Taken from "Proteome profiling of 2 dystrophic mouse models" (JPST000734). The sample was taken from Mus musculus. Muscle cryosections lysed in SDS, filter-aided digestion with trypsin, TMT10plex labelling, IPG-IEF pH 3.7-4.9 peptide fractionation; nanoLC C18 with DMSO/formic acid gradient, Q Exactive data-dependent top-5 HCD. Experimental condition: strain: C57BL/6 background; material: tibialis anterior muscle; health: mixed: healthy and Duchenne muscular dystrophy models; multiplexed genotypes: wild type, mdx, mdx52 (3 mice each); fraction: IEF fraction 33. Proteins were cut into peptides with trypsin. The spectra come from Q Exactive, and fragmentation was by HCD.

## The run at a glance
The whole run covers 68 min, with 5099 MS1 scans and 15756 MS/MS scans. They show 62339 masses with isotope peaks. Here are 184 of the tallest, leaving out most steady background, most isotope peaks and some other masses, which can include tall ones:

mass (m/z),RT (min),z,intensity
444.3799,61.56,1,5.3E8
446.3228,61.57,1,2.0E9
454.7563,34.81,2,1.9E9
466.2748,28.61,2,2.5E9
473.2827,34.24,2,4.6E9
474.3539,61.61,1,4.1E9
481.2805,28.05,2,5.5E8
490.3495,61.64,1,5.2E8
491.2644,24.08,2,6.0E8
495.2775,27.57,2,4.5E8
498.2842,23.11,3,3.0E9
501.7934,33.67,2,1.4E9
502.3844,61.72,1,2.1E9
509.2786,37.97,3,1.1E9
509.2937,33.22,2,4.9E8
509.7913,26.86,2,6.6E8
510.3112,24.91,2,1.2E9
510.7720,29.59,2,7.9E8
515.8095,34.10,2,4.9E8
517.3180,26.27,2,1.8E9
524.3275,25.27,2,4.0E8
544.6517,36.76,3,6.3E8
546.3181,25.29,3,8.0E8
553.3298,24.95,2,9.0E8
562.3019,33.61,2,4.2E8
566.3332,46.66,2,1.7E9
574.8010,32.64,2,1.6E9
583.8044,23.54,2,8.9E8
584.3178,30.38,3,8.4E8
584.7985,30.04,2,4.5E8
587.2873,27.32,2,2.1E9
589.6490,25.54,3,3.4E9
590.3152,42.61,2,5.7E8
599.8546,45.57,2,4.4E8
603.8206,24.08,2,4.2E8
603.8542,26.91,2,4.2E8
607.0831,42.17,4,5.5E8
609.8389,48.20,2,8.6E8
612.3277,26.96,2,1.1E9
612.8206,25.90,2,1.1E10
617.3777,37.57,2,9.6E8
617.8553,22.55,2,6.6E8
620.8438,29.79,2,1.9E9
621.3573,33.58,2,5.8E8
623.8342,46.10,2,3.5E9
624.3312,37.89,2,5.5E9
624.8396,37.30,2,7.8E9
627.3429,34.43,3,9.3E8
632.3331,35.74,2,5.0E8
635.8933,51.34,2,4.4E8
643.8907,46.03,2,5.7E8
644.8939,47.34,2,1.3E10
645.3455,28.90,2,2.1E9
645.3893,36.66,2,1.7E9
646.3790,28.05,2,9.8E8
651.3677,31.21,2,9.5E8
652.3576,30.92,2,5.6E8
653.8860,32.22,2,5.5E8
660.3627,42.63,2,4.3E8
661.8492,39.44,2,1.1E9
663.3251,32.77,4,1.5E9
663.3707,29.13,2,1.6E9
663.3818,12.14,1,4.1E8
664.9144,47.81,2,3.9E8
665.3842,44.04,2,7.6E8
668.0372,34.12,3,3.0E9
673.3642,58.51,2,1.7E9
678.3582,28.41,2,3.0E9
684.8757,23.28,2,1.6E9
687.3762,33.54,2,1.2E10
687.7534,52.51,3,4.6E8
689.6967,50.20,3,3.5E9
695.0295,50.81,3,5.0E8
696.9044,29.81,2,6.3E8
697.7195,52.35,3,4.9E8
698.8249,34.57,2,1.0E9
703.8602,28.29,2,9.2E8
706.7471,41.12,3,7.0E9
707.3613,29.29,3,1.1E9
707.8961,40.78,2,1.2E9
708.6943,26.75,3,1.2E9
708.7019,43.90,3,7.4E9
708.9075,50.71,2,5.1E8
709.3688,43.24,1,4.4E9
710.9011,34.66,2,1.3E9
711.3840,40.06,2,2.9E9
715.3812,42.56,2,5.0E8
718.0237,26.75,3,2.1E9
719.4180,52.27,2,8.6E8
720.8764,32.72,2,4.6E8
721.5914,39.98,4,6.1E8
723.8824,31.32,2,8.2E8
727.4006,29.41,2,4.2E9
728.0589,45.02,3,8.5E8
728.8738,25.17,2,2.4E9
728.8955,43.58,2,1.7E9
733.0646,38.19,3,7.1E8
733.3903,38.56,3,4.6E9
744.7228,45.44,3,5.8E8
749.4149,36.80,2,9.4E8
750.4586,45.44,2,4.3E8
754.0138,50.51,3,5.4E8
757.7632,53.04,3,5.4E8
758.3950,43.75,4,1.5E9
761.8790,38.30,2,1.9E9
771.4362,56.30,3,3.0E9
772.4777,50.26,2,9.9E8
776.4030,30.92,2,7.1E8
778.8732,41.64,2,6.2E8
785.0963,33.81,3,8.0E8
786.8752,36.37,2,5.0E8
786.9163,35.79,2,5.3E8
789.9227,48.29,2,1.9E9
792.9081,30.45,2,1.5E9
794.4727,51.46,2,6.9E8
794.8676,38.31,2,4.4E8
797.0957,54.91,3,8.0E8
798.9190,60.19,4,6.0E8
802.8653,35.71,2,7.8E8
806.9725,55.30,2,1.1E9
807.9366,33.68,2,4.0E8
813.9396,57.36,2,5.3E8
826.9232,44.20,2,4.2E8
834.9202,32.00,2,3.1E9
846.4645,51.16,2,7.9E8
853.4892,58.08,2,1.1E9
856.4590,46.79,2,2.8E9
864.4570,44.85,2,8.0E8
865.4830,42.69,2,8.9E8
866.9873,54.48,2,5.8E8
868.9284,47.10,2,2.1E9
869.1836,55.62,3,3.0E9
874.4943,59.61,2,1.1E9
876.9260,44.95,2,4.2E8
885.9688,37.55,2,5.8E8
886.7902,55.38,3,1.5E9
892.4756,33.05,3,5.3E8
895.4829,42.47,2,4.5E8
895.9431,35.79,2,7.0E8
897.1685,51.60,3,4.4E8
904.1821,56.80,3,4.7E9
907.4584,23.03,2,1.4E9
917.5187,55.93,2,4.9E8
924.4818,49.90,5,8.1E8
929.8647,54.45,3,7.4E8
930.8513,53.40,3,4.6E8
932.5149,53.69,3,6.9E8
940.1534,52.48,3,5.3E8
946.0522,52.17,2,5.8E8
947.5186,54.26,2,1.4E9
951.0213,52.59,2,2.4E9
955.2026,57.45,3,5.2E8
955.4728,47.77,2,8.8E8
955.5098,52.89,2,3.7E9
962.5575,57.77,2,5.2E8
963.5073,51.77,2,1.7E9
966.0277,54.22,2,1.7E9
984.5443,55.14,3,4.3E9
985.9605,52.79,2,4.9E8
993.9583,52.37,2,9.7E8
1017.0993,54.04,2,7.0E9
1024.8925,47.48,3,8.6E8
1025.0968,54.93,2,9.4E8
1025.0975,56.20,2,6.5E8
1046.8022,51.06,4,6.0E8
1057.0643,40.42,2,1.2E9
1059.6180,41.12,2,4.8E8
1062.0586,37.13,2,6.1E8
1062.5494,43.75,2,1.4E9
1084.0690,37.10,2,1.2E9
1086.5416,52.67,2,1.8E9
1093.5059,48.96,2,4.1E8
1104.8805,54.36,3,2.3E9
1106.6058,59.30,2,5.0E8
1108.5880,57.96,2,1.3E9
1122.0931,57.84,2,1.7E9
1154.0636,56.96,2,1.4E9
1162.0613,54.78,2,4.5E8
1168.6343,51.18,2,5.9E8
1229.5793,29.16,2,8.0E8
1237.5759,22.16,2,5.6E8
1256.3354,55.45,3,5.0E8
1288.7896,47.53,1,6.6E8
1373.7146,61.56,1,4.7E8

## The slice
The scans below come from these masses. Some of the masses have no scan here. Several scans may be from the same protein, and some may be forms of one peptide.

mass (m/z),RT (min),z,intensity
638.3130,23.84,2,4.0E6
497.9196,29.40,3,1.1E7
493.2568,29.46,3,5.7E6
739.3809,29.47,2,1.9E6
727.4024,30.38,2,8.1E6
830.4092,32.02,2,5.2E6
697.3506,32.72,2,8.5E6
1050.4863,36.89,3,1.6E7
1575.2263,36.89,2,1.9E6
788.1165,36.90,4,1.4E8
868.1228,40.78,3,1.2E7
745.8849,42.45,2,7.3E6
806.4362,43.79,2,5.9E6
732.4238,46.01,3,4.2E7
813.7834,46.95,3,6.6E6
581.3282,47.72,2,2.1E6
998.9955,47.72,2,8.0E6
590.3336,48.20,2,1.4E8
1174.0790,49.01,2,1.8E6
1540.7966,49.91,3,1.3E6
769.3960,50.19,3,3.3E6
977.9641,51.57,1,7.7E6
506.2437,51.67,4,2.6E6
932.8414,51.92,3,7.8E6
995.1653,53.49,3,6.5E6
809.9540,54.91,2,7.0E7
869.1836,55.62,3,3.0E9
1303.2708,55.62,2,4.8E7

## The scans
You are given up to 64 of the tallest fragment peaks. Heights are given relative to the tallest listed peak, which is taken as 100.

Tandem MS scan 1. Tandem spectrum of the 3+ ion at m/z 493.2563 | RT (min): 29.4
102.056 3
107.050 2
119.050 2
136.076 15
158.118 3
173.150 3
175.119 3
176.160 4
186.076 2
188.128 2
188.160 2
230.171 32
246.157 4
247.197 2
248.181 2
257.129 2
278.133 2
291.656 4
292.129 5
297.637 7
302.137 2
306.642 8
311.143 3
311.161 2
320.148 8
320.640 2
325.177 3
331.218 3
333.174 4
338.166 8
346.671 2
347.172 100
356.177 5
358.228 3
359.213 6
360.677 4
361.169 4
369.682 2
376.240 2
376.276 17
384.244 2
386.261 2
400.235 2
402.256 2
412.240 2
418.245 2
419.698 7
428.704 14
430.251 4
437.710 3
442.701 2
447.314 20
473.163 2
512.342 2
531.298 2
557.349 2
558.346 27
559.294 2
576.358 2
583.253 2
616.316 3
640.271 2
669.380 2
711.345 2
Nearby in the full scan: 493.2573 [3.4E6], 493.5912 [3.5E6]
Assignments: 102.06 immonium E, 136.08 immonium Y, 230.17 intact tag, 331.22 a1, 359.21 b1, 376.28 y1, 402.26 a2, 412.24 b2-H2O, 430.25 b2, 447.31 y2, 473.16 int(E(+23.96)GVY), 558.35 y3-H2O, 576.36 y3, 583.25 b3, 640.27 b4
Rank 1: (+229.16)-EAEGVYEAK(+229.16) with an aluminium ion in place of three protons (+23.958 Da) (unlocalised) [90%]
From: Titin (Ttn, A2ASS6)

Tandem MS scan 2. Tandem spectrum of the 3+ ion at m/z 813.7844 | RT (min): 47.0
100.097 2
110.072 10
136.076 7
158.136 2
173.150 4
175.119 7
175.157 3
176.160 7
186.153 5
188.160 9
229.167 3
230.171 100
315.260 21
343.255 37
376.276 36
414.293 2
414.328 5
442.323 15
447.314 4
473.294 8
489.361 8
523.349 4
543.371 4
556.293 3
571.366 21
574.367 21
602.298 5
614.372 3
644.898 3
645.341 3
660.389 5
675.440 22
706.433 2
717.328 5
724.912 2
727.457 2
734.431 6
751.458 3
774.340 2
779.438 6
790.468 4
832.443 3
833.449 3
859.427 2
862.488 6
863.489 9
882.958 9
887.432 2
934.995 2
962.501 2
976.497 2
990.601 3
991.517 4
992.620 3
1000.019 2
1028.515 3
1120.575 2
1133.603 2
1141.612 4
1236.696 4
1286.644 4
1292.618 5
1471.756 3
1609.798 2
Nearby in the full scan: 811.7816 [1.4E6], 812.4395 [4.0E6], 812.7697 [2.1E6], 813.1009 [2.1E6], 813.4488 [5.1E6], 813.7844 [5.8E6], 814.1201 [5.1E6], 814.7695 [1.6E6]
Assignments: 136.08 immonium Y, 230.17 intact tag, 315.26 a1, 343.26 b1, 376.28 y1, 414.33 a2, 442.32 b2, 473.29 int(DK(+229.16)), 489.36 y2, 543.37 a3, 571.37 b3, 574.37 y5 2+, 645.34 int(GDK(+229.16)D), 660.39 y7 2+, 675.44 y3, 706.43 a4, 724.91 y8 2+, 734.43 b4, 790.47 y4, 862.49 b5, 882.96 b11 2+, 935.00 y11 2+, 1120.58 b7, 1292.62 b9
Rank 1: (+229.16)-LVEYQEEGDK(+229.16)DWIK(+229.16) [99%]
From: Titin (Ttn, A2ASS6)

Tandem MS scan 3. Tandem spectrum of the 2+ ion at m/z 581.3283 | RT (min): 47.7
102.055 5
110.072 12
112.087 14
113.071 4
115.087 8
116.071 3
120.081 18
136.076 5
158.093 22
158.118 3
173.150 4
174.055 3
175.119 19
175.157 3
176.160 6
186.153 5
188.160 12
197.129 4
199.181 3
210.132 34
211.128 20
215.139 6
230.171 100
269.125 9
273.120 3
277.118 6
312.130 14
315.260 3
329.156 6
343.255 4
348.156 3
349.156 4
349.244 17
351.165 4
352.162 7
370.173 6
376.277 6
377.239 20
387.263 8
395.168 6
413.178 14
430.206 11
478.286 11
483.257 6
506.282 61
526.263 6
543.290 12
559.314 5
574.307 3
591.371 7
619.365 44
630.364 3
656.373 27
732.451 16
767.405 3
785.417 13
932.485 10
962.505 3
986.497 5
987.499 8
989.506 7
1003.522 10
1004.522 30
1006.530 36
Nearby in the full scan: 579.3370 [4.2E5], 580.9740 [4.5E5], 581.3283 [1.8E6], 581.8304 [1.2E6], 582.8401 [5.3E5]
Assignments: 102.06 immonium E, 112.09 immonium R-NH3, 120.08 immonium F, 158.09 y1-NH3, 175.12 y1, 197.13 int(LT-H2O), 215.14 int(LT), 230.17 intact tag, 312.13 y3-NH3, 329.16 y3, 349.24 a1, 377.24 b1, 413.18 y4-NH3, 430.21 y4, 478.29 a2, 506.28 b2, 526.26 y5-NH3, 543.29 y5, 591.37 a3, 619.37 b3, 656.37 y6, 732.45 b4, 767.41 y7-H2O, 785.42 y7
Rank 1: (+229.16)-FEILTD(-18.01)GR [85%]
From: Titin (Ttn, A2ASS6)

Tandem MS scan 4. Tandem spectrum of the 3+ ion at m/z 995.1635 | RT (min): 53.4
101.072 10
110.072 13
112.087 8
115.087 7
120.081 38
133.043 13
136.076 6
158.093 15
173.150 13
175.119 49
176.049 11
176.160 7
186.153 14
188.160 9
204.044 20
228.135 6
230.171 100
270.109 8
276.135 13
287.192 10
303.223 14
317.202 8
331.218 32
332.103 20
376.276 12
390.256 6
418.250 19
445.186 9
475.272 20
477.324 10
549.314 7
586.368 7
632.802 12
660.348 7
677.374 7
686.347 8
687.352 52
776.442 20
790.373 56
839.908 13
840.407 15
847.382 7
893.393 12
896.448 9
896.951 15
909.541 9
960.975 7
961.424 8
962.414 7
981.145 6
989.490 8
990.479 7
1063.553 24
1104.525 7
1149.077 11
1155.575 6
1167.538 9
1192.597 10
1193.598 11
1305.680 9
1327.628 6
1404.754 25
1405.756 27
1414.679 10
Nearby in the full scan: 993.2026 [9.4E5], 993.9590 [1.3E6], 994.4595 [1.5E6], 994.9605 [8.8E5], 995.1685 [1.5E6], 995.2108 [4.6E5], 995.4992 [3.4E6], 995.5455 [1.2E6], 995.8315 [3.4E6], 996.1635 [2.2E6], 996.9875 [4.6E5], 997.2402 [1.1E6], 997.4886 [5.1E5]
Assignments: 101.07 immonium Q, 112.09 immonium R-NH3, 120.08 immonium F, 133.04 immonium C(cam), 158.09 y1-NH3, 175.12 y1, 228.14 int(VQ), 230.17 intact tag, 270.11 int(GPD), 276.14 int(QF), 303.22 a1, 331.22 b1, 390.26 a2, 418.25 b2, 475.27 b3, 549.31 y4, 632.80 b9 2+, 660.35 y5-NH3, 677.37 y5, 687.35 b5, 776.44 y6, 790.37 b12 2+, 839.91 b13 2+, 840.41 b13 2+ M+1, 847.38 b6, 896.45 b14 2+, 896.95 b14 2+ M+1, 960.98 b15 2+, 961.42 b7, 989.49 b16 2+, 1063.55 y9, 1104.53 b18 2+, 1149.08 y19 2+, 1192.60 y10, 1193.60 y10 M+1, 1305.68 y11, 1404.75 y12, 1405.76 y12 M+1
Rank 1: (+229.16)-TSGPDC(+57.02)NFRVTDVIEGTEVQFQVR [99%]
From: Titin (Ttn, A2ASS6)

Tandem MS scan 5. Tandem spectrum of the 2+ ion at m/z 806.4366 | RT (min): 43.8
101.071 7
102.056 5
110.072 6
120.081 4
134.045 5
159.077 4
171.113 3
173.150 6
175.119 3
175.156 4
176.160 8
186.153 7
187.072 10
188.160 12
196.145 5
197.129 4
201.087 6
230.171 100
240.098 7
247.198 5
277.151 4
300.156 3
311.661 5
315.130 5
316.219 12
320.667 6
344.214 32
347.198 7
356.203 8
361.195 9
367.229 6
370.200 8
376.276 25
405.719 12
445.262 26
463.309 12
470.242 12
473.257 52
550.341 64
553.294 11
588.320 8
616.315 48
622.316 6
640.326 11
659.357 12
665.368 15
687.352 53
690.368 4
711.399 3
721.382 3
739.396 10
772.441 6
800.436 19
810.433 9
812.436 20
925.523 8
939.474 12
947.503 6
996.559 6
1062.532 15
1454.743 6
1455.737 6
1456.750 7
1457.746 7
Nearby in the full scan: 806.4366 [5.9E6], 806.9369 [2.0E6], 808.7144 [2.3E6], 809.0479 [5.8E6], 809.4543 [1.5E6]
Assignments: 102.06 immonium E, 120.08 immonium F, 230.17 intact tag, 316.22 a1, 344.21 b1, 376.28 y1, 445.26 a2, 463.31 y2, 473.26 b2, 550.34 y3, 588.32 a3, 616.32 b3, 659.36 a4, 665.37 y4, 687.35 b4, 772.44 a5, 800.44 b5, 812.44 y5, 925.52 y6, 947.50 b6, 996.56 y7, 1062.53 b7
Rank 1: (+229.16)-NEE(+14.02)AIFDSSK(+229.16) [90%]
From: Titin (Ttn, A2ASS6)

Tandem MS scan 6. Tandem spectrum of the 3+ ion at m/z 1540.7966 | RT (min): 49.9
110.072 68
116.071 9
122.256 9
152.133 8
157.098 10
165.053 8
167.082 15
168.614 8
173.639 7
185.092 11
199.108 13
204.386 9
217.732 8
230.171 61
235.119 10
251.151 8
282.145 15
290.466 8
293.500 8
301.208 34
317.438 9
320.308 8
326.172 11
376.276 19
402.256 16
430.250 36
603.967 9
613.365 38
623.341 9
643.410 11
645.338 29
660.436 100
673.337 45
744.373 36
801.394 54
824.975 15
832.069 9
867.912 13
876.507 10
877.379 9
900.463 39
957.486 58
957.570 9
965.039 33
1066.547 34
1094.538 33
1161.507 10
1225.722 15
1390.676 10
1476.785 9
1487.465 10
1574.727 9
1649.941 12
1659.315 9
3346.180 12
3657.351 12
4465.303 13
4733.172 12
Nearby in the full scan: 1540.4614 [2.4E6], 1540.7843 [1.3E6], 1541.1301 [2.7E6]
Assignments: 110.07 immonium H, 157.10 int(GV), 167.08 int(PS-H2O), 185.09 int(PS), 199.11 int(PT), 230.17 intact tag, 235.12 int(HP), 251.15 int(LH), 282.15 int(SPP), 301.21 b1, 326.17 int(PLD), 376.28 y1, 402.26 a2, 430.25 b2, 613.37 y9 2+, 643.41 y4-NH3, 645.34 a4, 660.44 y4, 673.34 b4, 744.37 b5, 801.39 b6, 867.91 b15 2+, 876.51 y6, 900.46 b7, 957.49 b8, 957.57 y7-H2O, 965.04 y16 2+, 1066.55 a9, 1094.54 b9, 1225.72 y9
Rank 1: (+229.16)-AENEAGVGHPSEPTEILSIEDPTSPPSPPLDLHVTDAGRK(+229.16) with an M+2 precursor [90%]
From: Titin (Ttn, A2ASS6)

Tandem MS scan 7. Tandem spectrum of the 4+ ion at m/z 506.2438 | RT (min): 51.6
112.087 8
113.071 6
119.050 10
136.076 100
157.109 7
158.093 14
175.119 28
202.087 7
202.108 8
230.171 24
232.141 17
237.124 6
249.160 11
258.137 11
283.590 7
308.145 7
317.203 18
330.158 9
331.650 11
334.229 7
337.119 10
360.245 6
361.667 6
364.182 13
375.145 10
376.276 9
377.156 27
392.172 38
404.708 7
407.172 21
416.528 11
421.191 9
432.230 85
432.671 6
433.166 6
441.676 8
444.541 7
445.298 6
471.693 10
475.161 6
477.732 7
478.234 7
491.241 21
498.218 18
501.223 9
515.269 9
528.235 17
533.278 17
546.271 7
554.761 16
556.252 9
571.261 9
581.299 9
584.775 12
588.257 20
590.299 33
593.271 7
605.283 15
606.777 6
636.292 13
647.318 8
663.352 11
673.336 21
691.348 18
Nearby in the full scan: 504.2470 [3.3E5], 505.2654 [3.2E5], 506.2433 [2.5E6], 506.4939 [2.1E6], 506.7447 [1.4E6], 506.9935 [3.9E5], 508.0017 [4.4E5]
Assignments: 112.09 immonium R-NH3, 136.08 immonium Y, 157.11 y1-H2O, 158.09 y1-NH3, 175.12 y1, 230.17 intact tag, 232.14 y2, 317.20 b1, 375.15 y3-NH3, 392.17 y3, 432.23 b2, 471.69 y8 2+, 491.24 y4, 515.27 b3-H2O, 528.24 y9 2+, 533.28 b3, 584.78 y10 2+, 588.26 y5-NH3, 590.30 b4, 605.28 y5, 663.35 a5, 673.34 b5-H2O, 691.35 b5
Rank 1: (+229.16)-SDTGTYIIEAVNVC(+57.02)GR and a calcium ion in place of two protons (+37.947 Da), position not fixed by the fragments [90%]
From: Titin (Ttn, A2ASS6)

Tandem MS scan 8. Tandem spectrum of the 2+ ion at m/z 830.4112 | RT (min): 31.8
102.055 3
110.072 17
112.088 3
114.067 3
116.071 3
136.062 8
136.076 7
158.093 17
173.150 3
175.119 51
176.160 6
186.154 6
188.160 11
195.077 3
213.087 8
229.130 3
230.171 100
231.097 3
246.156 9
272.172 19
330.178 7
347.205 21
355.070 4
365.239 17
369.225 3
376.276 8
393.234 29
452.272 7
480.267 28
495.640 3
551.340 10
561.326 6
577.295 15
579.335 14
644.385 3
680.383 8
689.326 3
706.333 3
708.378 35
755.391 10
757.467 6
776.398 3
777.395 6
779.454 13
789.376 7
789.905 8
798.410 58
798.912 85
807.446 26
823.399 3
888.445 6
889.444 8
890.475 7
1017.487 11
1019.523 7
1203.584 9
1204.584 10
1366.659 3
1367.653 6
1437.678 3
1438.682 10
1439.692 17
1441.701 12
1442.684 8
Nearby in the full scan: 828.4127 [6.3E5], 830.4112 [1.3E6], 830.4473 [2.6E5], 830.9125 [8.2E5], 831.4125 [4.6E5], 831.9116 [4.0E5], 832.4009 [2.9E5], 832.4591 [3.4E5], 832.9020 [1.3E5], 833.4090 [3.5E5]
Assignments: 102.06 immonium E, 112.09 immonium R-NH3, 136.08 immonium Y, 158.09 y1-NH3, 175.12 y1, 229.13 y2-NH3, 230.17 intact tag, 246.16 y2, 330.18 y3-NH3, 347.21 y3, 365.24 a1, 393.23 b1, 452.27 a2, 480.27 b2, 551.34 a3, 561.33 b3-H2O, 577.30 y5, 579.34 b3, 680.38 a4, 706.33 y6, 708.38 b4, 779.45 a5, 789.38 y7-CH4SO, 798.41 precursor-CH4SO 2+, 798.91 precursor-CH4SO 2+ M+1, 807.45 b5, 888.45 y8-CH4SO, 1017.49 y9-CH4SO, 1019.52 b7-CH4SO, 1203.58 y11-CH4SO, 1204.58 y11-CH4SO M+1
Rank 1: (+229.16)-YSVEVM(+15.99)ETETAR [99%]
From: Titin (Ttn, A2ASS6)

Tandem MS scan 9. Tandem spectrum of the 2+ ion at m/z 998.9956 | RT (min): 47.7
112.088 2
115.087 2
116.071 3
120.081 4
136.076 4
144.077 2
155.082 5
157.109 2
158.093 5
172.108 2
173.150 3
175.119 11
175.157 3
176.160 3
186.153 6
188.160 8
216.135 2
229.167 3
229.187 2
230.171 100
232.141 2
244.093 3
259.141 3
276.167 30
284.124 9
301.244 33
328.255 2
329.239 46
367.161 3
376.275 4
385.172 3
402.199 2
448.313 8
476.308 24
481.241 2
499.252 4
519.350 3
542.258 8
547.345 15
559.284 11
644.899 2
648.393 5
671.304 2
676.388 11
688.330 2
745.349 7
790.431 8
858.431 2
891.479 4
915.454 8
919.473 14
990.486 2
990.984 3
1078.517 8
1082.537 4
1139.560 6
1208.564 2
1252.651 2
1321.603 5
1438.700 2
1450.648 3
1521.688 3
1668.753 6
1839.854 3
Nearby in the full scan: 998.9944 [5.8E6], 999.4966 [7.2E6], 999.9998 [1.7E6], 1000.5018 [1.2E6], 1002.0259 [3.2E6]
Assignments: no assignments
Rank 1: not identified

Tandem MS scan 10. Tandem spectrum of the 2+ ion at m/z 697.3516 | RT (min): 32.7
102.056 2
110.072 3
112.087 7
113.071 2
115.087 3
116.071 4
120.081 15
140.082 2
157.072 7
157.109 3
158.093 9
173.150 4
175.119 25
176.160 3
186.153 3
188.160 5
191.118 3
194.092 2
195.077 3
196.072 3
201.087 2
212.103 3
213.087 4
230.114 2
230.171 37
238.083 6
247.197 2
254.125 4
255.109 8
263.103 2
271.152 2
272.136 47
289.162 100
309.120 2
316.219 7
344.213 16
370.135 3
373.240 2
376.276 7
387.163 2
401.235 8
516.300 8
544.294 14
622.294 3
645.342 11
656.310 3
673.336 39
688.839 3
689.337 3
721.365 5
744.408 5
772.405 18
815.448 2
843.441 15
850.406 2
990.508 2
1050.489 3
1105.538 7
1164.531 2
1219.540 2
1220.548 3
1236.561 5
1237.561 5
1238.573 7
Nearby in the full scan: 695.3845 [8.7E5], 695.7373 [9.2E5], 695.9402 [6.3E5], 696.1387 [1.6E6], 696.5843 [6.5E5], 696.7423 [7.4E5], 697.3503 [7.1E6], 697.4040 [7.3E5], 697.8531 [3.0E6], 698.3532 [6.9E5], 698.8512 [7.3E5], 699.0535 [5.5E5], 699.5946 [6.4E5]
Assignments: 102.06 immonium E, 112.09 immonium R-NH3, 120.08 immonium F, 157.11 y1-H2O, 158.09 y1-NH3, 175.12 y1, 201.09 int(GE(+14.02)), 230.17 intact tag, 263.10 int(FD), 271.15 y2-H2O, 272.14 y2-NH3, 289.16 y2, 316.22 a1, 344.21 b1, 373.24 a2, 387.16 y3-NH3, 401.24 b2, 516.30 a3, 544.29 b3, 622.29 y5, 645.34 a4, 656.31 b4-NH3, 673.34 b4, 688.84 precursor-NH3 2+, 689.34 precursor-NH3 2+ M+1, 721.37 y6, 744.41 a5, 772.41 b5, 815.45 a6, 843.44 b6, 850.41 y7, 990.51 b7, 1050.49 y9, 1105.54 b8
Rank 1: (+229.16)-NGE(+14.02)EVAFDNR [90%]
From: Titin (Ttn, A2ASS6)

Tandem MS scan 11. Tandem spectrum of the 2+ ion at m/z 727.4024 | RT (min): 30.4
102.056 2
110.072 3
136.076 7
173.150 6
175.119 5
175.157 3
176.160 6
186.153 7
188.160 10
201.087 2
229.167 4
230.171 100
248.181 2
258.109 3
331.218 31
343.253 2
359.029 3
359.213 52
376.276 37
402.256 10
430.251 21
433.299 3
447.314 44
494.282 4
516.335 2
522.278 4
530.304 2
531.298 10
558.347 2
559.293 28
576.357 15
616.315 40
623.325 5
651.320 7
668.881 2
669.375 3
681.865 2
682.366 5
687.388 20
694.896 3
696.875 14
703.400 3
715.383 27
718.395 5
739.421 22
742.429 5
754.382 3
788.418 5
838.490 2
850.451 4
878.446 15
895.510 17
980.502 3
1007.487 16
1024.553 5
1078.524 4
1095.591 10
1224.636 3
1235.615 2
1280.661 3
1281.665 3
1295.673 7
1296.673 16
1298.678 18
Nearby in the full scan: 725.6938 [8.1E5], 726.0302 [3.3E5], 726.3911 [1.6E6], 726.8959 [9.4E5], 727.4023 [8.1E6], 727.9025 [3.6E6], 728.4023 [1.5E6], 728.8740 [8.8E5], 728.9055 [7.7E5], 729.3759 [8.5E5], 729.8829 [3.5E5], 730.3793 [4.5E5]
Relative to scan 1, the neutral mass is about 23.96 Da lighter. The peaks in common include scan 1's b1, b2, y1, y2 and y3. Shifted by that mass: that scan's b3 to 559.29, b4 to 616.32.
Assignments: 102.06 immonium E, 136.08 immonium Y, 201.09 int(AE), 230.17 intact tag, 258.11 int(AEG), 331.22 a1, 359.21 b1, 376.28 y1, 402.26 a2, 430.25 b2, 447.31 y2, 531.30 a3, 558.35 y3-H2O, 559.29 b3, 576.36 y3, 616.32 b4, 687.39 a5, 715.38 b5, 718.40 precursor-H2O 2+, 739.42 y4, 838.49 y5, 850.45 a6, 878.45 b6, 895.51 y6, 1007.49 b7, 1024.55 y7, 1078.52 b8, 1095.59 y8
Rank 1: (+229.16)-EAEGVYEAK(+229.16) [99%]
From: Titin (Ttn, A2ASS6)

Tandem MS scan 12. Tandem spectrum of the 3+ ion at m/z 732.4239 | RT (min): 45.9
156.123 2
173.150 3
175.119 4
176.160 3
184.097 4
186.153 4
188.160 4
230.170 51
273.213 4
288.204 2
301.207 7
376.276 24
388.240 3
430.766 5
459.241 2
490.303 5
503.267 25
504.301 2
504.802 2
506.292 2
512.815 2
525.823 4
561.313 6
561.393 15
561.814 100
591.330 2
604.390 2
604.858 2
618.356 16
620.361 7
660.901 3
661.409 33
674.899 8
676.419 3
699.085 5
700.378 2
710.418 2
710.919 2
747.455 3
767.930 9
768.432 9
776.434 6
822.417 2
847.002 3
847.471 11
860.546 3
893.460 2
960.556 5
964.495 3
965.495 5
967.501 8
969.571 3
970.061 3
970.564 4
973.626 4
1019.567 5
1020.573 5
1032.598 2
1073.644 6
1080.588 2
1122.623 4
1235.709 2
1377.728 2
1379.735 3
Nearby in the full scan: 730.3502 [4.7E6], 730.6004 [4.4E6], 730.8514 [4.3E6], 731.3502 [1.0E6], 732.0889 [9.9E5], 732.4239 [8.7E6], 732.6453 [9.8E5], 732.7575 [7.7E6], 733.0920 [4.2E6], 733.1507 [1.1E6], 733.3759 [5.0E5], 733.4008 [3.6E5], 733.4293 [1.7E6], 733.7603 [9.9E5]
Assignments: 230.17 intact tag, 273.21 a1, 301.21 b1, 376.28 y1, 388.24 b2, 430.77 b4 2+, 503.27 b3, 504.30 b5 2+, 504.80 b5 2+ M+1, 561.81 b6 2+, 604.39 y2, 618.36 b7 2+, 620.36 int(DK(+229.16)F), 661.41 y3, 674.90 b8 2+, 710.42 b9 2+, 710.92 b9 2+ M+1, 767.93 b10 2+, 768.43 b10 2+ M+1, 776.43 y4, 847.00 y10 2+, 847.47 y5, 960.56 y6, 1073.64 y7, 1122.62 b6, 1235.71 b7
Rank 1: (+229.16)-ASDK(+229.16)FDIIADGK(+100.02)K(+229.16) [90%]
From: Titin (Ttn, A2ASS6)

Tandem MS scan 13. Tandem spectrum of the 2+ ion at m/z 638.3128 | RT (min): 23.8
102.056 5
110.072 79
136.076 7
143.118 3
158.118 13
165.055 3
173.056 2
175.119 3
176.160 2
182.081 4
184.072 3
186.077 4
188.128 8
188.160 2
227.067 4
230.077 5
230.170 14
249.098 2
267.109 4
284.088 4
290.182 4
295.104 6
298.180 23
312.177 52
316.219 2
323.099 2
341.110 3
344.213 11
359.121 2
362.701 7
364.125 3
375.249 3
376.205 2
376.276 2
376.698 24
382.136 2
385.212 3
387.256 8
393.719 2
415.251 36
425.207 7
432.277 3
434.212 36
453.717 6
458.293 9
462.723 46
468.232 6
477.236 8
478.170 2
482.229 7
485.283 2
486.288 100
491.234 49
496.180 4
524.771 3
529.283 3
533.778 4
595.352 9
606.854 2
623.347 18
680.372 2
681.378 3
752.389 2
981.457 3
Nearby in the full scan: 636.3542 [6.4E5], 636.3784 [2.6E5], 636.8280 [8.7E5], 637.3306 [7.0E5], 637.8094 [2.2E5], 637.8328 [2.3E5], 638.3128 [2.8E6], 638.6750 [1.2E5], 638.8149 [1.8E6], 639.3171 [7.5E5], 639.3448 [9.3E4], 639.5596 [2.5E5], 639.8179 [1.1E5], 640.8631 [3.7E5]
Assignments: 102.06 immonium E, 110.07 immonium H, 136.08 immonium Y, 173.06 int(DG), 182.08 y1, 230.08 int(DGG), 230.17 intact tag, 249.10 int(HE-H2O), 267.11 int(HE), 316.22 a1, 344.21 b1, 359.12 int(EDGG), 364.13 int(HED-H2O), 376.70 b5 2+, 382.14 int(HED), 387.26 a2, 415.25 b2, 425.21 b6-H2O 2+, 434.21 b6 2+, 453.72 b7-H2O 2+, 458.29 a3, 462.72 b7 2+, 482.23 b8-H2O 2+, 486.29 b3, 491.23 b8 2+, 595.35 a4, 623.35 b4, 752.39 b5, 981.46 b8
Rank 1: (+229.16)-NAAHEDGGIY [99%]
From: Titin (Ttn, A2ASS6)

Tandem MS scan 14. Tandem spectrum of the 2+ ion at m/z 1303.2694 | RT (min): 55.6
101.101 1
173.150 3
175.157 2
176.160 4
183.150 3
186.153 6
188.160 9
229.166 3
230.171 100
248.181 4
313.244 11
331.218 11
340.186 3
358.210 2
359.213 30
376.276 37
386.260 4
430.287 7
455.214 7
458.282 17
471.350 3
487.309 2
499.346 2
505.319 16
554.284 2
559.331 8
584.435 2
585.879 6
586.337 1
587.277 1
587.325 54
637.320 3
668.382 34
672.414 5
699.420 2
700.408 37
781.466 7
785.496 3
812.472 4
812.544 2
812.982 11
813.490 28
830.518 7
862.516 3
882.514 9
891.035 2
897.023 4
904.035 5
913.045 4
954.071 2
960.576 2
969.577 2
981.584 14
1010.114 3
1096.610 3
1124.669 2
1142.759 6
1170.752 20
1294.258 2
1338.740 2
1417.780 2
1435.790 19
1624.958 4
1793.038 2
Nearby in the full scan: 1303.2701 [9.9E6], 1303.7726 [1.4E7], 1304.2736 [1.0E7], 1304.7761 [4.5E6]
Assignments: 230.17 intact tag, 331.22 a1, 340.19 int(PIE), 359.21 b1, 376.28 y1, 430.29 a2, 455.21 int(PIED), 458.28 b2, 471.35 int(LK(+229.16)), 487.31 y2-H2O, 505.32 y2, 554.28 int(PIEDV), 559.33 a3, 584.44 int(LLK(+229.16)), 587.33 b3, 668.38 y3, 672.41 a4, 700.41 b4, 781.47 y4, 785.50 a5, 812.98 b10 2+, 813.49 b5, 862.52 b11 2+, 882.51 y5, 897.02 y11 2+, 904.04 b12-H2O 2+, 913.05 b12 2+, 960.58 b13-H2O 2+, 969.58 b13 2+, 981.58 y6, 1010.11 y13 2+, 1096.61 y7, 1142.76 a6, 1170.75 b6, 1294.26 precursor-H2O 2+, 1338.74 y9, 1417.78 y10-H2O, 1435.79 y10, 1624.96 b10, 1793.04 y11
Rank 1: (+229.16)-EVELLK(+229.16)PIEDVTIYEK(+229.16) [99%]
From: Titin (Ttn, A2ASS6)

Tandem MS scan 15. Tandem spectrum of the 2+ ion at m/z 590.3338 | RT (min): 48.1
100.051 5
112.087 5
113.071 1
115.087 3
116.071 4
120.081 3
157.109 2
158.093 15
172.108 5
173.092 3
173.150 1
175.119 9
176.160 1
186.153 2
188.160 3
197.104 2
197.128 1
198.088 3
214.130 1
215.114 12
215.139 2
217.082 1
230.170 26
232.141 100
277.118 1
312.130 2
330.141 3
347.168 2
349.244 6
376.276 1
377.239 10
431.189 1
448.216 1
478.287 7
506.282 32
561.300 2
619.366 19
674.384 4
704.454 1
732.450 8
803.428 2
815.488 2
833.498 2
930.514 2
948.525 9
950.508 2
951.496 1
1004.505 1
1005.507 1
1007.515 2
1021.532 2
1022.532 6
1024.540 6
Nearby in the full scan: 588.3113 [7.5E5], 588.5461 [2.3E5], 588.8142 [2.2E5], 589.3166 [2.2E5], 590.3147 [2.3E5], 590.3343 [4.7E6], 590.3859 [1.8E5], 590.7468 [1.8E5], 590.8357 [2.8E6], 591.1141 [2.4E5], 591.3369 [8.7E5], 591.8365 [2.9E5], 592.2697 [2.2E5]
Against scan 3, this peptide measures about 18.01 Da heavier. Recurring here: scan 3's b1, b2, b3, b4 and y1. Moved by the same mass: scan 3's y3 to 347.17, y4 to 448.22, y5 to 561.30, y6 to 674.38, y7 to 803.43.
Assignments: 112.09 immonium R-NH3, 120.08 immonium F, 157.11 y1-H2O, 158.09 y1-NH3, 175.12 y1, 197.13 int(LT-H2O), 214.13 y2-H2O, 215.11 y2-NH3, 215.14 int(LT), 217.08 int(TD), 230.17 intact tag, 232.14 y2, 330.14 y3-NH3, 347.17 y3, 349.24 a1, 377.24 b1, 431.19 y4-NH3, 448.22 y4, 478.29 a2, 506.28 b2, 561.30 y5, 619.37 b3, 674.38 y6, 704.45 a4, 732.45 b4, 803.43 y7, 815.49 b5-H2O, 833.50 b5, 930.51 b6-H2O, 948.53 b6
Rank 1: (+229.16)-FEILTDGR [99%]
From: Titin (Ttn, A2ASS6)

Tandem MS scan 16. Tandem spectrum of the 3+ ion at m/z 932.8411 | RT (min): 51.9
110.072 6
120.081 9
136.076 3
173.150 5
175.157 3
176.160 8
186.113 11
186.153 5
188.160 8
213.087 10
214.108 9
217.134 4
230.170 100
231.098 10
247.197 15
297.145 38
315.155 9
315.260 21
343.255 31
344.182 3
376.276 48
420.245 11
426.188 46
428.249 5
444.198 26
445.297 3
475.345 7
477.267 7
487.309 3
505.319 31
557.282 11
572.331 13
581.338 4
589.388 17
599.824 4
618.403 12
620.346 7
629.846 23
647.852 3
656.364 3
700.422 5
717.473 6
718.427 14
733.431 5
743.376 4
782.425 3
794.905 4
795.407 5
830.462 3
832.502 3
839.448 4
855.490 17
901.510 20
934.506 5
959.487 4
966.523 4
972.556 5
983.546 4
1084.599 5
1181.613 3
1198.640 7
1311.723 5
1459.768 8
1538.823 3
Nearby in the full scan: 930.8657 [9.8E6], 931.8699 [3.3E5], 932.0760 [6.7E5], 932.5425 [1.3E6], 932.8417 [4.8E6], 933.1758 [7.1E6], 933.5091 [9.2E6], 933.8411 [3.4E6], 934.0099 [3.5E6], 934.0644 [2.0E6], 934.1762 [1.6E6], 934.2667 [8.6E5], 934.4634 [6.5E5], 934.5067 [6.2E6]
Assignments: 136.08 immonium Y, 230.17 intact tag, 344.18 int(EIT), 376.28 y1, 420.25 b1, 477.27 b2, 487.31 y2-H2O, 505.32 y2, 572.33 b6 2+, 618.40 y3, 629.85 b7 2+, 717.47 y4, 782.43 int(PPK(+229.16)DD), 794.91 b11 2+, 795.41 b11 2+ M+1, 839.45 int(PPK(+229.16)DDG), 1459.77 b10, 1538.82 y12
Rank 1: (+229.16)-W(+3.99)GPPK(+229.16)DDGGSEITNYVLEK(+229.16) [90%]
From: Titin (Ttn, A2ASS6)

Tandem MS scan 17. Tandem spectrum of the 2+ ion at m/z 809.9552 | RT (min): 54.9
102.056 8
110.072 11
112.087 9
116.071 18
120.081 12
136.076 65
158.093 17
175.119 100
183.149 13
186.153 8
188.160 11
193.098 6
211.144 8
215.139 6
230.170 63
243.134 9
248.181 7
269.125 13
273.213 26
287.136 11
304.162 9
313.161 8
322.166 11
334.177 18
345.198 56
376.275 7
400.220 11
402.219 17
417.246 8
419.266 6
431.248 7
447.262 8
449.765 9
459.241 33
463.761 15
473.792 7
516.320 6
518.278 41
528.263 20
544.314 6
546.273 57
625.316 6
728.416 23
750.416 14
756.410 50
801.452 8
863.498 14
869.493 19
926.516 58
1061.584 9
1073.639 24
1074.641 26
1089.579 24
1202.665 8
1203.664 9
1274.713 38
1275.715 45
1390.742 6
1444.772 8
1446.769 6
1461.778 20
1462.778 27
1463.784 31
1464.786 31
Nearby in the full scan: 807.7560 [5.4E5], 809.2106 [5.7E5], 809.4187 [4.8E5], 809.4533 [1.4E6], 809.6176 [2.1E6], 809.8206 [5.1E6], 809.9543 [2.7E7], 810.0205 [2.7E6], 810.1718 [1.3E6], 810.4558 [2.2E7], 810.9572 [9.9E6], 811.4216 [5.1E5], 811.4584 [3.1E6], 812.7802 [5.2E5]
Assignments: 102.06 immonium E, 112.09 immonium R-NH3, 136.08 immonium Y, 158.09 y1-NH3, 175.12 y1, 183.15 int(PI-CO), 211.14 int(PI), 215.14 int(IE-CO), 230.17 intact tag, 243.13 int(IE), 287.14 y2-NH3, 304.16 y2, 334.18 int(LGY), 345.20 b1, 400.22 y3-NH3, 402.22 b2, 417.25 y3, 431.25 a3, 447.26 int(ILGY), 459.24 b3, 518.28 a4, 528.26 b4-H2O, 544.31 int(PILGY), 546.27 b4, 625.32 b5-H2O, 728.42 a6, 750.42 y6, 756.41 b6, 863.50 y7, 869.49 b7, 926.52 b8, 1061.58 a9, 1073.64 y9, 1074.64 y9 M+1, 1089.58 b9, 1202.67 b10, 1203.66 b10 M+1, 1274.71 y12, 1275.72 y12 M+1
Rank 1: (+229.16)-DGGSPILGYIIER [99%]
From: Titin (Ttn, A2ASS6)

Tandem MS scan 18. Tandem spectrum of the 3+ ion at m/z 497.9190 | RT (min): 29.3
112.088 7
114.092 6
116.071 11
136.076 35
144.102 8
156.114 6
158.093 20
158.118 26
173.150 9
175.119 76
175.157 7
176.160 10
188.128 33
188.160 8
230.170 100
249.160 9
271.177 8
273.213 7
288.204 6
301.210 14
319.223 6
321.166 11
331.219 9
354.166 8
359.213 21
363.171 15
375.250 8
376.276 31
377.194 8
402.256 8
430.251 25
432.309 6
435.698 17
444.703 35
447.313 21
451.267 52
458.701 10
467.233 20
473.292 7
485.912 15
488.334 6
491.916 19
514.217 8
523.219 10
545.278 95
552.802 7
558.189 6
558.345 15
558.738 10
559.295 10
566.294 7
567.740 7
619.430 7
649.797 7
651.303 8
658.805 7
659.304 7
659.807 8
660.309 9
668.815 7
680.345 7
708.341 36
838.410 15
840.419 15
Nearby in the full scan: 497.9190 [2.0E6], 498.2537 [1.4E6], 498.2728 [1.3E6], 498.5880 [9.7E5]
Assignments: 136.08 immonium Y, 230.17 intact tag, 331.22 a1, 359.21 b1, 376.28 y1, 402.26 a2, 430.25 b2, 447.31 y2, 467.23 y6 2+, 491.92 precursor-H2O 3+, 559.30 b3
Rank 1: (+229.16)-EAEGVYEAK(+229.16) plus a calcium ion in place of two protons (+37.947 Da), site not determined [45%]
From: Titin (Ttn, A2ASS6), if the peptide is right

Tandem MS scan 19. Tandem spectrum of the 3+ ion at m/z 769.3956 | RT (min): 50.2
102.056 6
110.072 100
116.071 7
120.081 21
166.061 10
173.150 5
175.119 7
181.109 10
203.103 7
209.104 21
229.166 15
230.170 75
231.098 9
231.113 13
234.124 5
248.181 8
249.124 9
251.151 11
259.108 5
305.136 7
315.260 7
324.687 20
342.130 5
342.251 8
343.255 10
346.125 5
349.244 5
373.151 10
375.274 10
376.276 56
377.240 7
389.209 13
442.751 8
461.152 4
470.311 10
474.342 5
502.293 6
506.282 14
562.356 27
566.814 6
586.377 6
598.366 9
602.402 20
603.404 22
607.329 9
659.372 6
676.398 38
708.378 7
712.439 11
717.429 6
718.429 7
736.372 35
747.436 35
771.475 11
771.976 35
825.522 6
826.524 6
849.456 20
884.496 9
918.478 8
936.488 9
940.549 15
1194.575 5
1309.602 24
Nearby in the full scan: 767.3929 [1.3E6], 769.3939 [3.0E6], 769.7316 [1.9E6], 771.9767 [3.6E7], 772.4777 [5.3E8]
Assignments: 102.06 immonium E, 110.07 immonium H, 120.08 immonium F, 181.11 int(HA-CO), 203.10 int(ET-CO), 209.10 int(HA), 230.17 intact tag, 231.10 int(ET), 251.15 int(IH), 346.13 int(SE(+14.02)D), 349.24 a1, 376.28 y1, 377.24 b1, 442.75 y5 2+, 461.15 int(SE(+14.02)DD), 506.28 b2, 562.36 y2, 607.33 b3, 659.37 y3-NH3, 676.40 y3, 708.38 a4, 736.37 b4, 747.44 y4, 849.46 b5, 884.50 y5, 918.48 b6-H2O, 936.49 b6, 1194.58 b8, 1309.60 b9
Rank 1: (+229.16)-FETEISE(+14.02)DDIHANWK(+229.16) [70%]; alternatively (+229.16)-FETEISED(+14.02)DIHANWK(+229.16) [15%]
Too few site-determining ions to place the modification firmly.
From: Titin (Ttn, A2ASS6)

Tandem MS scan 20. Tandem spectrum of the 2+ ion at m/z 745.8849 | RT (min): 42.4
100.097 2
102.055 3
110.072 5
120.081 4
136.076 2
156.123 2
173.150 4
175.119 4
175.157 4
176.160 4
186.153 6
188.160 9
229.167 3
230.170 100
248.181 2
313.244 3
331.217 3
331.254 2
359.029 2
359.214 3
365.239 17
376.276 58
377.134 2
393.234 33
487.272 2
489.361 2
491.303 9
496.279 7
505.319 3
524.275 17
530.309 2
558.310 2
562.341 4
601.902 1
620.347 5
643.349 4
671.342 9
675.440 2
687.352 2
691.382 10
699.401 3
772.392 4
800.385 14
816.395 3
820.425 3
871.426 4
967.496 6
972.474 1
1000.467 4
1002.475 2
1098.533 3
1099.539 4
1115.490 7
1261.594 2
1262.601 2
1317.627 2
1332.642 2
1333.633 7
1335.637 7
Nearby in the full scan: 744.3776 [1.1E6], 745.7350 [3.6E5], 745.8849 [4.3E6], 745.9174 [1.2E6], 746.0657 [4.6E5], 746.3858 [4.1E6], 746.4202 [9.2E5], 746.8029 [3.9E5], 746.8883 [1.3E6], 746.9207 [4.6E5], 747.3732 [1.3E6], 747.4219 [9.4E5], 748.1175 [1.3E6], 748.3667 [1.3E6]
Assignments: 102.06 immonium E, 120.08 immonium F, 136.08 immonium Y, 230.17 intact tag, 365.24 a1, 376.28 y1, 393.23 b1, 491.30 y2, 496.28 a2, 524.28 b2, 620.35 y3, 643.35 a3, 671.34 b3, 691.38 y4, 772.39 a4, 800.39 b4, 820.43 y5, 871.43 b5, 967.50 y6, 972.47 a6, 1000.47 b6, 1098.53 y7, 1099.54 y7 M+1, 1115.49 b7
Rank 1: (+229.16)-YMFEAEDK(+229.16) [99%]
From: Titin (Ttn, A2ASS6)

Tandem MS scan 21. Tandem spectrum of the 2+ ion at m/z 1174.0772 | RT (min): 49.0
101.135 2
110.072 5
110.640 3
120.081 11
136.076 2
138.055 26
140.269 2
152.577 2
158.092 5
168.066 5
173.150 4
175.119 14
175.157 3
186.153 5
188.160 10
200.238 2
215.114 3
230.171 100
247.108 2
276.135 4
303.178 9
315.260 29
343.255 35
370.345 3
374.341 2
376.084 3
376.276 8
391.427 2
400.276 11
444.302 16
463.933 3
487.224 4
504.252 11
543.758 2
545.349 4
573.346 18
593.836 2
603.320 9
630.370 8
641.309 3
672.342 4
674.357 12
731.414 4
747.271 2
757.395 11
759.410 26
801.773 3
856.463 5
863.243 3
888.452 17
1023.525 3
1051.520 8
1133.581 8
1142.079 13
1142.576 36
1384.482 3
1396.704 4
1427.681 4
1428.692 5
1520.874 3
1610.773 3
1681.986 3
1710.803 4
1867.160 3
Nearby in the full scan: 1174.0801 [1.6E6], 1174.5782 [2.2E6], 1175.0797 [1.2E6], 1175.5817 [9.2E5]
Assignments: 120.08 immonium F, 136.08 immonium Y, 158.09 y1-NH3, 175.12 y1, 215.11 y2-NH3, 230.17 intact tag, 276.14 int(FQ), 303.18 y3, 315.26 a1, 343.26 b1, 444.30 b2, 487.22 y5-NH3, 504.25 y5, 545.35 a3, 573.35 b3, 603.32 y6, 630.37 b4, 674.36 y7, 731.41 a5, 757.40 y8-CH4SO, 759.41 b5, 856.46 y9-CH4SO, 888.45 b6, 1023.53 a7, 1051.52 b7, 1142.08 precursor-CH4SO 2+, 1427.68 b10, 1428.69 b10 M+1, 1710.80 y16-CH4SO
Rank 1: (+229.16)-LTEGEEYTFQVM(+15.99)AVNSAGR [99%]
From: Titin (Ttn, A2ASS6)

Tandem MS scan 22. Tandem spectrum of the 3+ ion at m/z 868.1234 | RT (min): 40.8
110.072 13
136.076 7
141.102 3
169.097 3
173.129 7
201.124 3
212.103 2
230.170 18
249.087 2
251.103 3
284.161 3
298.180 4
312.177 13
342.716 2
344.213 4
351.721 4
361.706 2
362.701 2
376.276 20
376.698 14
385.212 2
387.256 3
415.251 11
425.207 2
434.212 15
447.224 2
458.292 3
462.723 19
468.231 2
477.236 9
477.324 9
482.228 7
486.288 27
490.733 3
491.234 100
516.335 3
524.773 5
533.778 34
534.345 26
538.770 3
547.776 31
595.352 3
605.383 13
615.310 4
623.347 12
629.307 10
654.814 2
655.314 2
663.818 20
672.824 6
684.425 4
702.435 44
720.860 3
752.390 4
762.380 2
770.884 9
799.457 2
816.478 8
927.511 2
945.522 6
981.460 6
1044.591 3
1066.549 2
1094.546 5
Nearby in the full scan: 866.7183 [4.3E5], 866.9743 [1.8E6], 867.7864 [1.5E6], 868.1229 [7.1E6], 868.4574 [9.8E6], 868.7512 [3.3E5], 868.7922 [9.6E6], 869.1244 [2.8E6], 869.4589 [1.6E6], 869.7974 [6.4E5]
Against scan 13, this peptide measures about 1326.74 Da heavier. Recurring here: scan 13's b3, b4, b5, b5 2+, b6 2+, b7 2+, b8 and b8 2+.
Assignments: 110.07 immonium H, 136.08 immonium Y, 141.10 int(PA-CO), 169.10 int(PA), 173.13 int(SL-CO), 201.12 int(SL), 212.10 int(NP), 230.17 intact tag, 251.10 int(YS), 312.18 b4 2+, 342.72 y5-H2O 2+, 344.21 b1, 351.72 y5 2+, 376.28 y1, 376.70 b5 2+, 387.26 a2, 415.25 b2, 425.21 b6-H2O 2+, 434.21 b6 2+, 458.29 a3, 462.72 b7 2+, 477.32 y2, 482.23 b8-H2O 2+, 486.29 b3, 491.23 b8 2+, 516.34 y3-H2O, 534.35 y3, 538.77 b9-H2O 2+, 547.78 b9 2+, 595.35 a4, 605.38 y4, 623.35 b4, 629.31 b10 2+, 663.82 b11-H2O 2+, 672.82 b11 2+, 684.43 y5-H2O, 702.44 y5, 752.39 b5, 770.88 b13-H2O 2+, 799.46 y6-NH3, 816.48 y6, 927.51 y7-H2O, 945.52 y7, 981.46 b8, 1044.59 y8, 1066.55 a9, 1094.55 b9
Rank 1: (+229.16)-NAAHEDGGIYSLTVENPAGTK(+229.16) [99%]
From: Titin (Ttn, A2ASS6)

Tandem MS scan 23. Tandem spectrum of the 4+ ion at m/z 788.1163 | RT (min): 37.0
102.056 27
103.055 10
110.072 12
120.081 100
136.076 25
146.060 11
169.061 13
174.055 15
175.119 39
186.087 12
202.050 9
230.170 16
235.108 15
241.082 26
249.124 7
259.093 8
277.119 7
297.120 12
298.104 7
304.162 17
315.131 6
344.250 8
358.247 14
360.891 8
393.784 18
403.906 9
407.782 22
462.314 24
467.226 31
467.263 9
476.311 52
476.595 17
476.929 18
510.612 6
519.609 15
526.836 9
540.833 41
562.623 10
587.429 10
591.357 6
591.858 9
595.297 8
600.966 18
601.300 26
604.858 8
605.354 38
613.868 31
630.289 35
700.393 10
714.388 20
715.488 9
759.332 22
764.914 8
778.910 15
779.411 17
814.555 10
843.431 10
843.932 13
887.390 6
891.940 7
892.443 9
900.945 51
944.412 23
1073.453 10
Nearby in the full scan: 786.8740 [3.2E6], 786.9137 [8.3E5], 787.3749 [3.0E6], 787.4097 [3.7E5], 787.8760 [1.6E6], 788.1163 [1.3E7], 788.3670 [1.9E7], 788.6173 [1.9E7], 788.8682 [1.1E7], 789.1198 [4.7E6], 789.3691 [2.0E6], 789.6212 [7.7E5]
Assignments: 102.06 immonium E, 110.07 immonium H, 120.08 immonium F, 136.08 immonium Y, 175.12 y1, 186.09 int(GQ), 230.17 intact tag, 241.08 int(EE-H2O), 249.12 int(FE-CO), 259.09 int(EE), 277.12 int(FE), 297.12 int(EGQ-H2O), 304.16 y2, 315.13 int(EGQ), 358.25 b2 2+, 360.89 b5 3+, 403.91 b6 3+, 407.78 b3 2+, 467.23 y3, 476.31 b4 2+, 476.60 b7 3+, 476.93 b7 3+ M+1, 519.61 b8 3+, 540.83 b5 2+, 562.62 b9 3+, 587.43 b1, 600.97 b10 3+, 601.30 b10 3+ M+1, 605.35 b6 2+, 630.29 y4, 714.39 b7 2+, 715.49 b2, 759.33 y5, 778.91 b8 2+, 779.41 b8 2+ M+1, 814.56 b3, 843.43 b9 2+, 843.93 b9 2+ M+1, 887.39 y6, 891.94 b10-H2O 2+, 892.44 b10-H2O 2+ M+1, 900.95 b10 2+, 944.41 y7, 1073.45 y8
Rank 1: (+229.16)-K(+229.16)QVHEEW(+31.99)EEDFEEGQEYYER [90%]
From: Titin (Ttn, A2ASS6)

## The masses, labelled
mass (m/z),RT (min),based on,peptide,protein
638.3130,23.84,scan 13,(+229.16)-NAAHEDGGIY,Ttn
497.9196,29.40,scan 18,(+229.16)-EAEGVYEAK(+229.16) + a calcium ion in place of two protons (+37.947 Da) (site open) (only a guess),"Ttn, if the peptide is right"
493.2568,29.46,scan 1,"(+229.16)-EAEGVYEAK(+229.16), carrying an aluminium ion in place of three protons (+23.958 Da) at an undetermined site",Ttn
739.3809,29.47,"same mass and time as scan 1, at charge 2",(+229.16)-EAEGVYEAK(+229.16) + an aluminium ion in place of three protons (+23.958 Da) (site open),Ttn
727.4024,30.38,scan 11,(+229.16)-EAEGVYEAK(+229.16),Ttn
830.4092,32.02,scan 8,(+229.16)-YSVEVM(+15.99)ETETAR,Ttn
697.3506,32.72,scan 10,(+229.16)-NGE(+14.02)EVAFDNR,Ttn
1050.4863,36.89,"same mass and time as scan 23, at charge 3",(+229.16)-K(+229.16)QVHEEW(+31.99)EEDFEEGQEYYER,Ttn
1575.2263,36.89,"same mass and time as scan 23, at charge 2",(+229.16)-K(+229.16)QVHEEW(+31.99)EEDFEEGQEYYER,Ttn
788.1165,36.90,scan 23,(+229.16)-K(+229.16)QVHEEW(+31.99)EEDFEEGQEYYER,Ttn
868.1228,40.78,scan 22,(+229.16)-NAAHEDGGIYSLTVENPAGTK(+229.16),Ttn
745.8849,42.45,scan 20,(+229.16)-YMFEAEDK(+229.16),Ttn
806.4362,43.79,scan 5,(+229.16)-NEE(+14.02)AIFDSSK(+229.16),Ttn
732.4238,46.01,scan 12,(+229.16)-ASDK(+229.16)FDIIADGK(+100.02)K(+229.16),Ttn
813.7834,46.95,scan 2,(+229.16)-LVEYQEEGDK(+229.16)DWIK(+229.16),Ttn
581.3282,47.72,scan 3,(+229.16)-FEILTD(-18.01)GR,Ttn
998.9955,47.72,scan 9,unassigned,-
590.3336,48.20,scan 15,(+229.16)-FEILTDGR,Ttn
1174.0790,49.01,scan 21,(+229.16)-LTEGEEYTFQVM(+15.99)AVNSAGR,Ttn
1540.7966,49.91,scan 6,(+229.16)-AENEAGVGHPSEPTEILSIEDPTSPPSPPLDLHVTDAGRK(+229.16) with an M+2 precursor,Ttn
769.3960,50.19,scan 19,(+229.16)-FETEISE(+14.02)DDIHANWK(+229.16) (site uncertain),Ttn
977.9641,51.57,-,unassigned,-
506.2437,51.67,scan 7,(+229.16)-SDTGTYIIEAVNVC(+57.02)GR with a calcium ion in place of two protons (+37.947 Da); the site is not settled,Ttn
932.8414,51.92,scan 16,(+229.16)-W(+3.99)GPPK(+229.16)DDGGSEITNYVLEK(+229.16),Ttn
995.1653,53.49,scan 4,(+229.16)-TSGPDC(+57.02)NFRVTDVIEGTEVQFQVR,Ttn
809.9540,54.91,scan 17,(+229.16)-DGGSPILGYIIER,Ttn
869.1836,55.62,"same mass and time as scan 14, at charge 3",(+229.16)-EVELLK(+229.16)PIEDVTIYEK(+229.16),Ttn
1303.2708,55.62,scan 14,(+229.16)-EVELLK(+229.16)PIEDVTIYEK(+229.16),Ttn

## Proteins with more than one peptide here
- Scans 1, 2, 3, 4, 5, 6, 7, 8, 10, 11, 12, 13, 14, 15, 16, 17, 19, 20, 21, 22 and 23: 19 peptides of Titin (Ttn, A2ASS6). These scans cover residues 9997-10016, 13185-13200, 13315-13327, 13698-13705, 13903-13929, 14297-14304, 14464-14473, 14558-14567, 15107-15119, 15545-15560, 16025-16088, 19067-19087, 19234-19247, 20675-20683, 21886-21904 and 22816-22834 of its 35213 residues. Scan 18 may belong here too.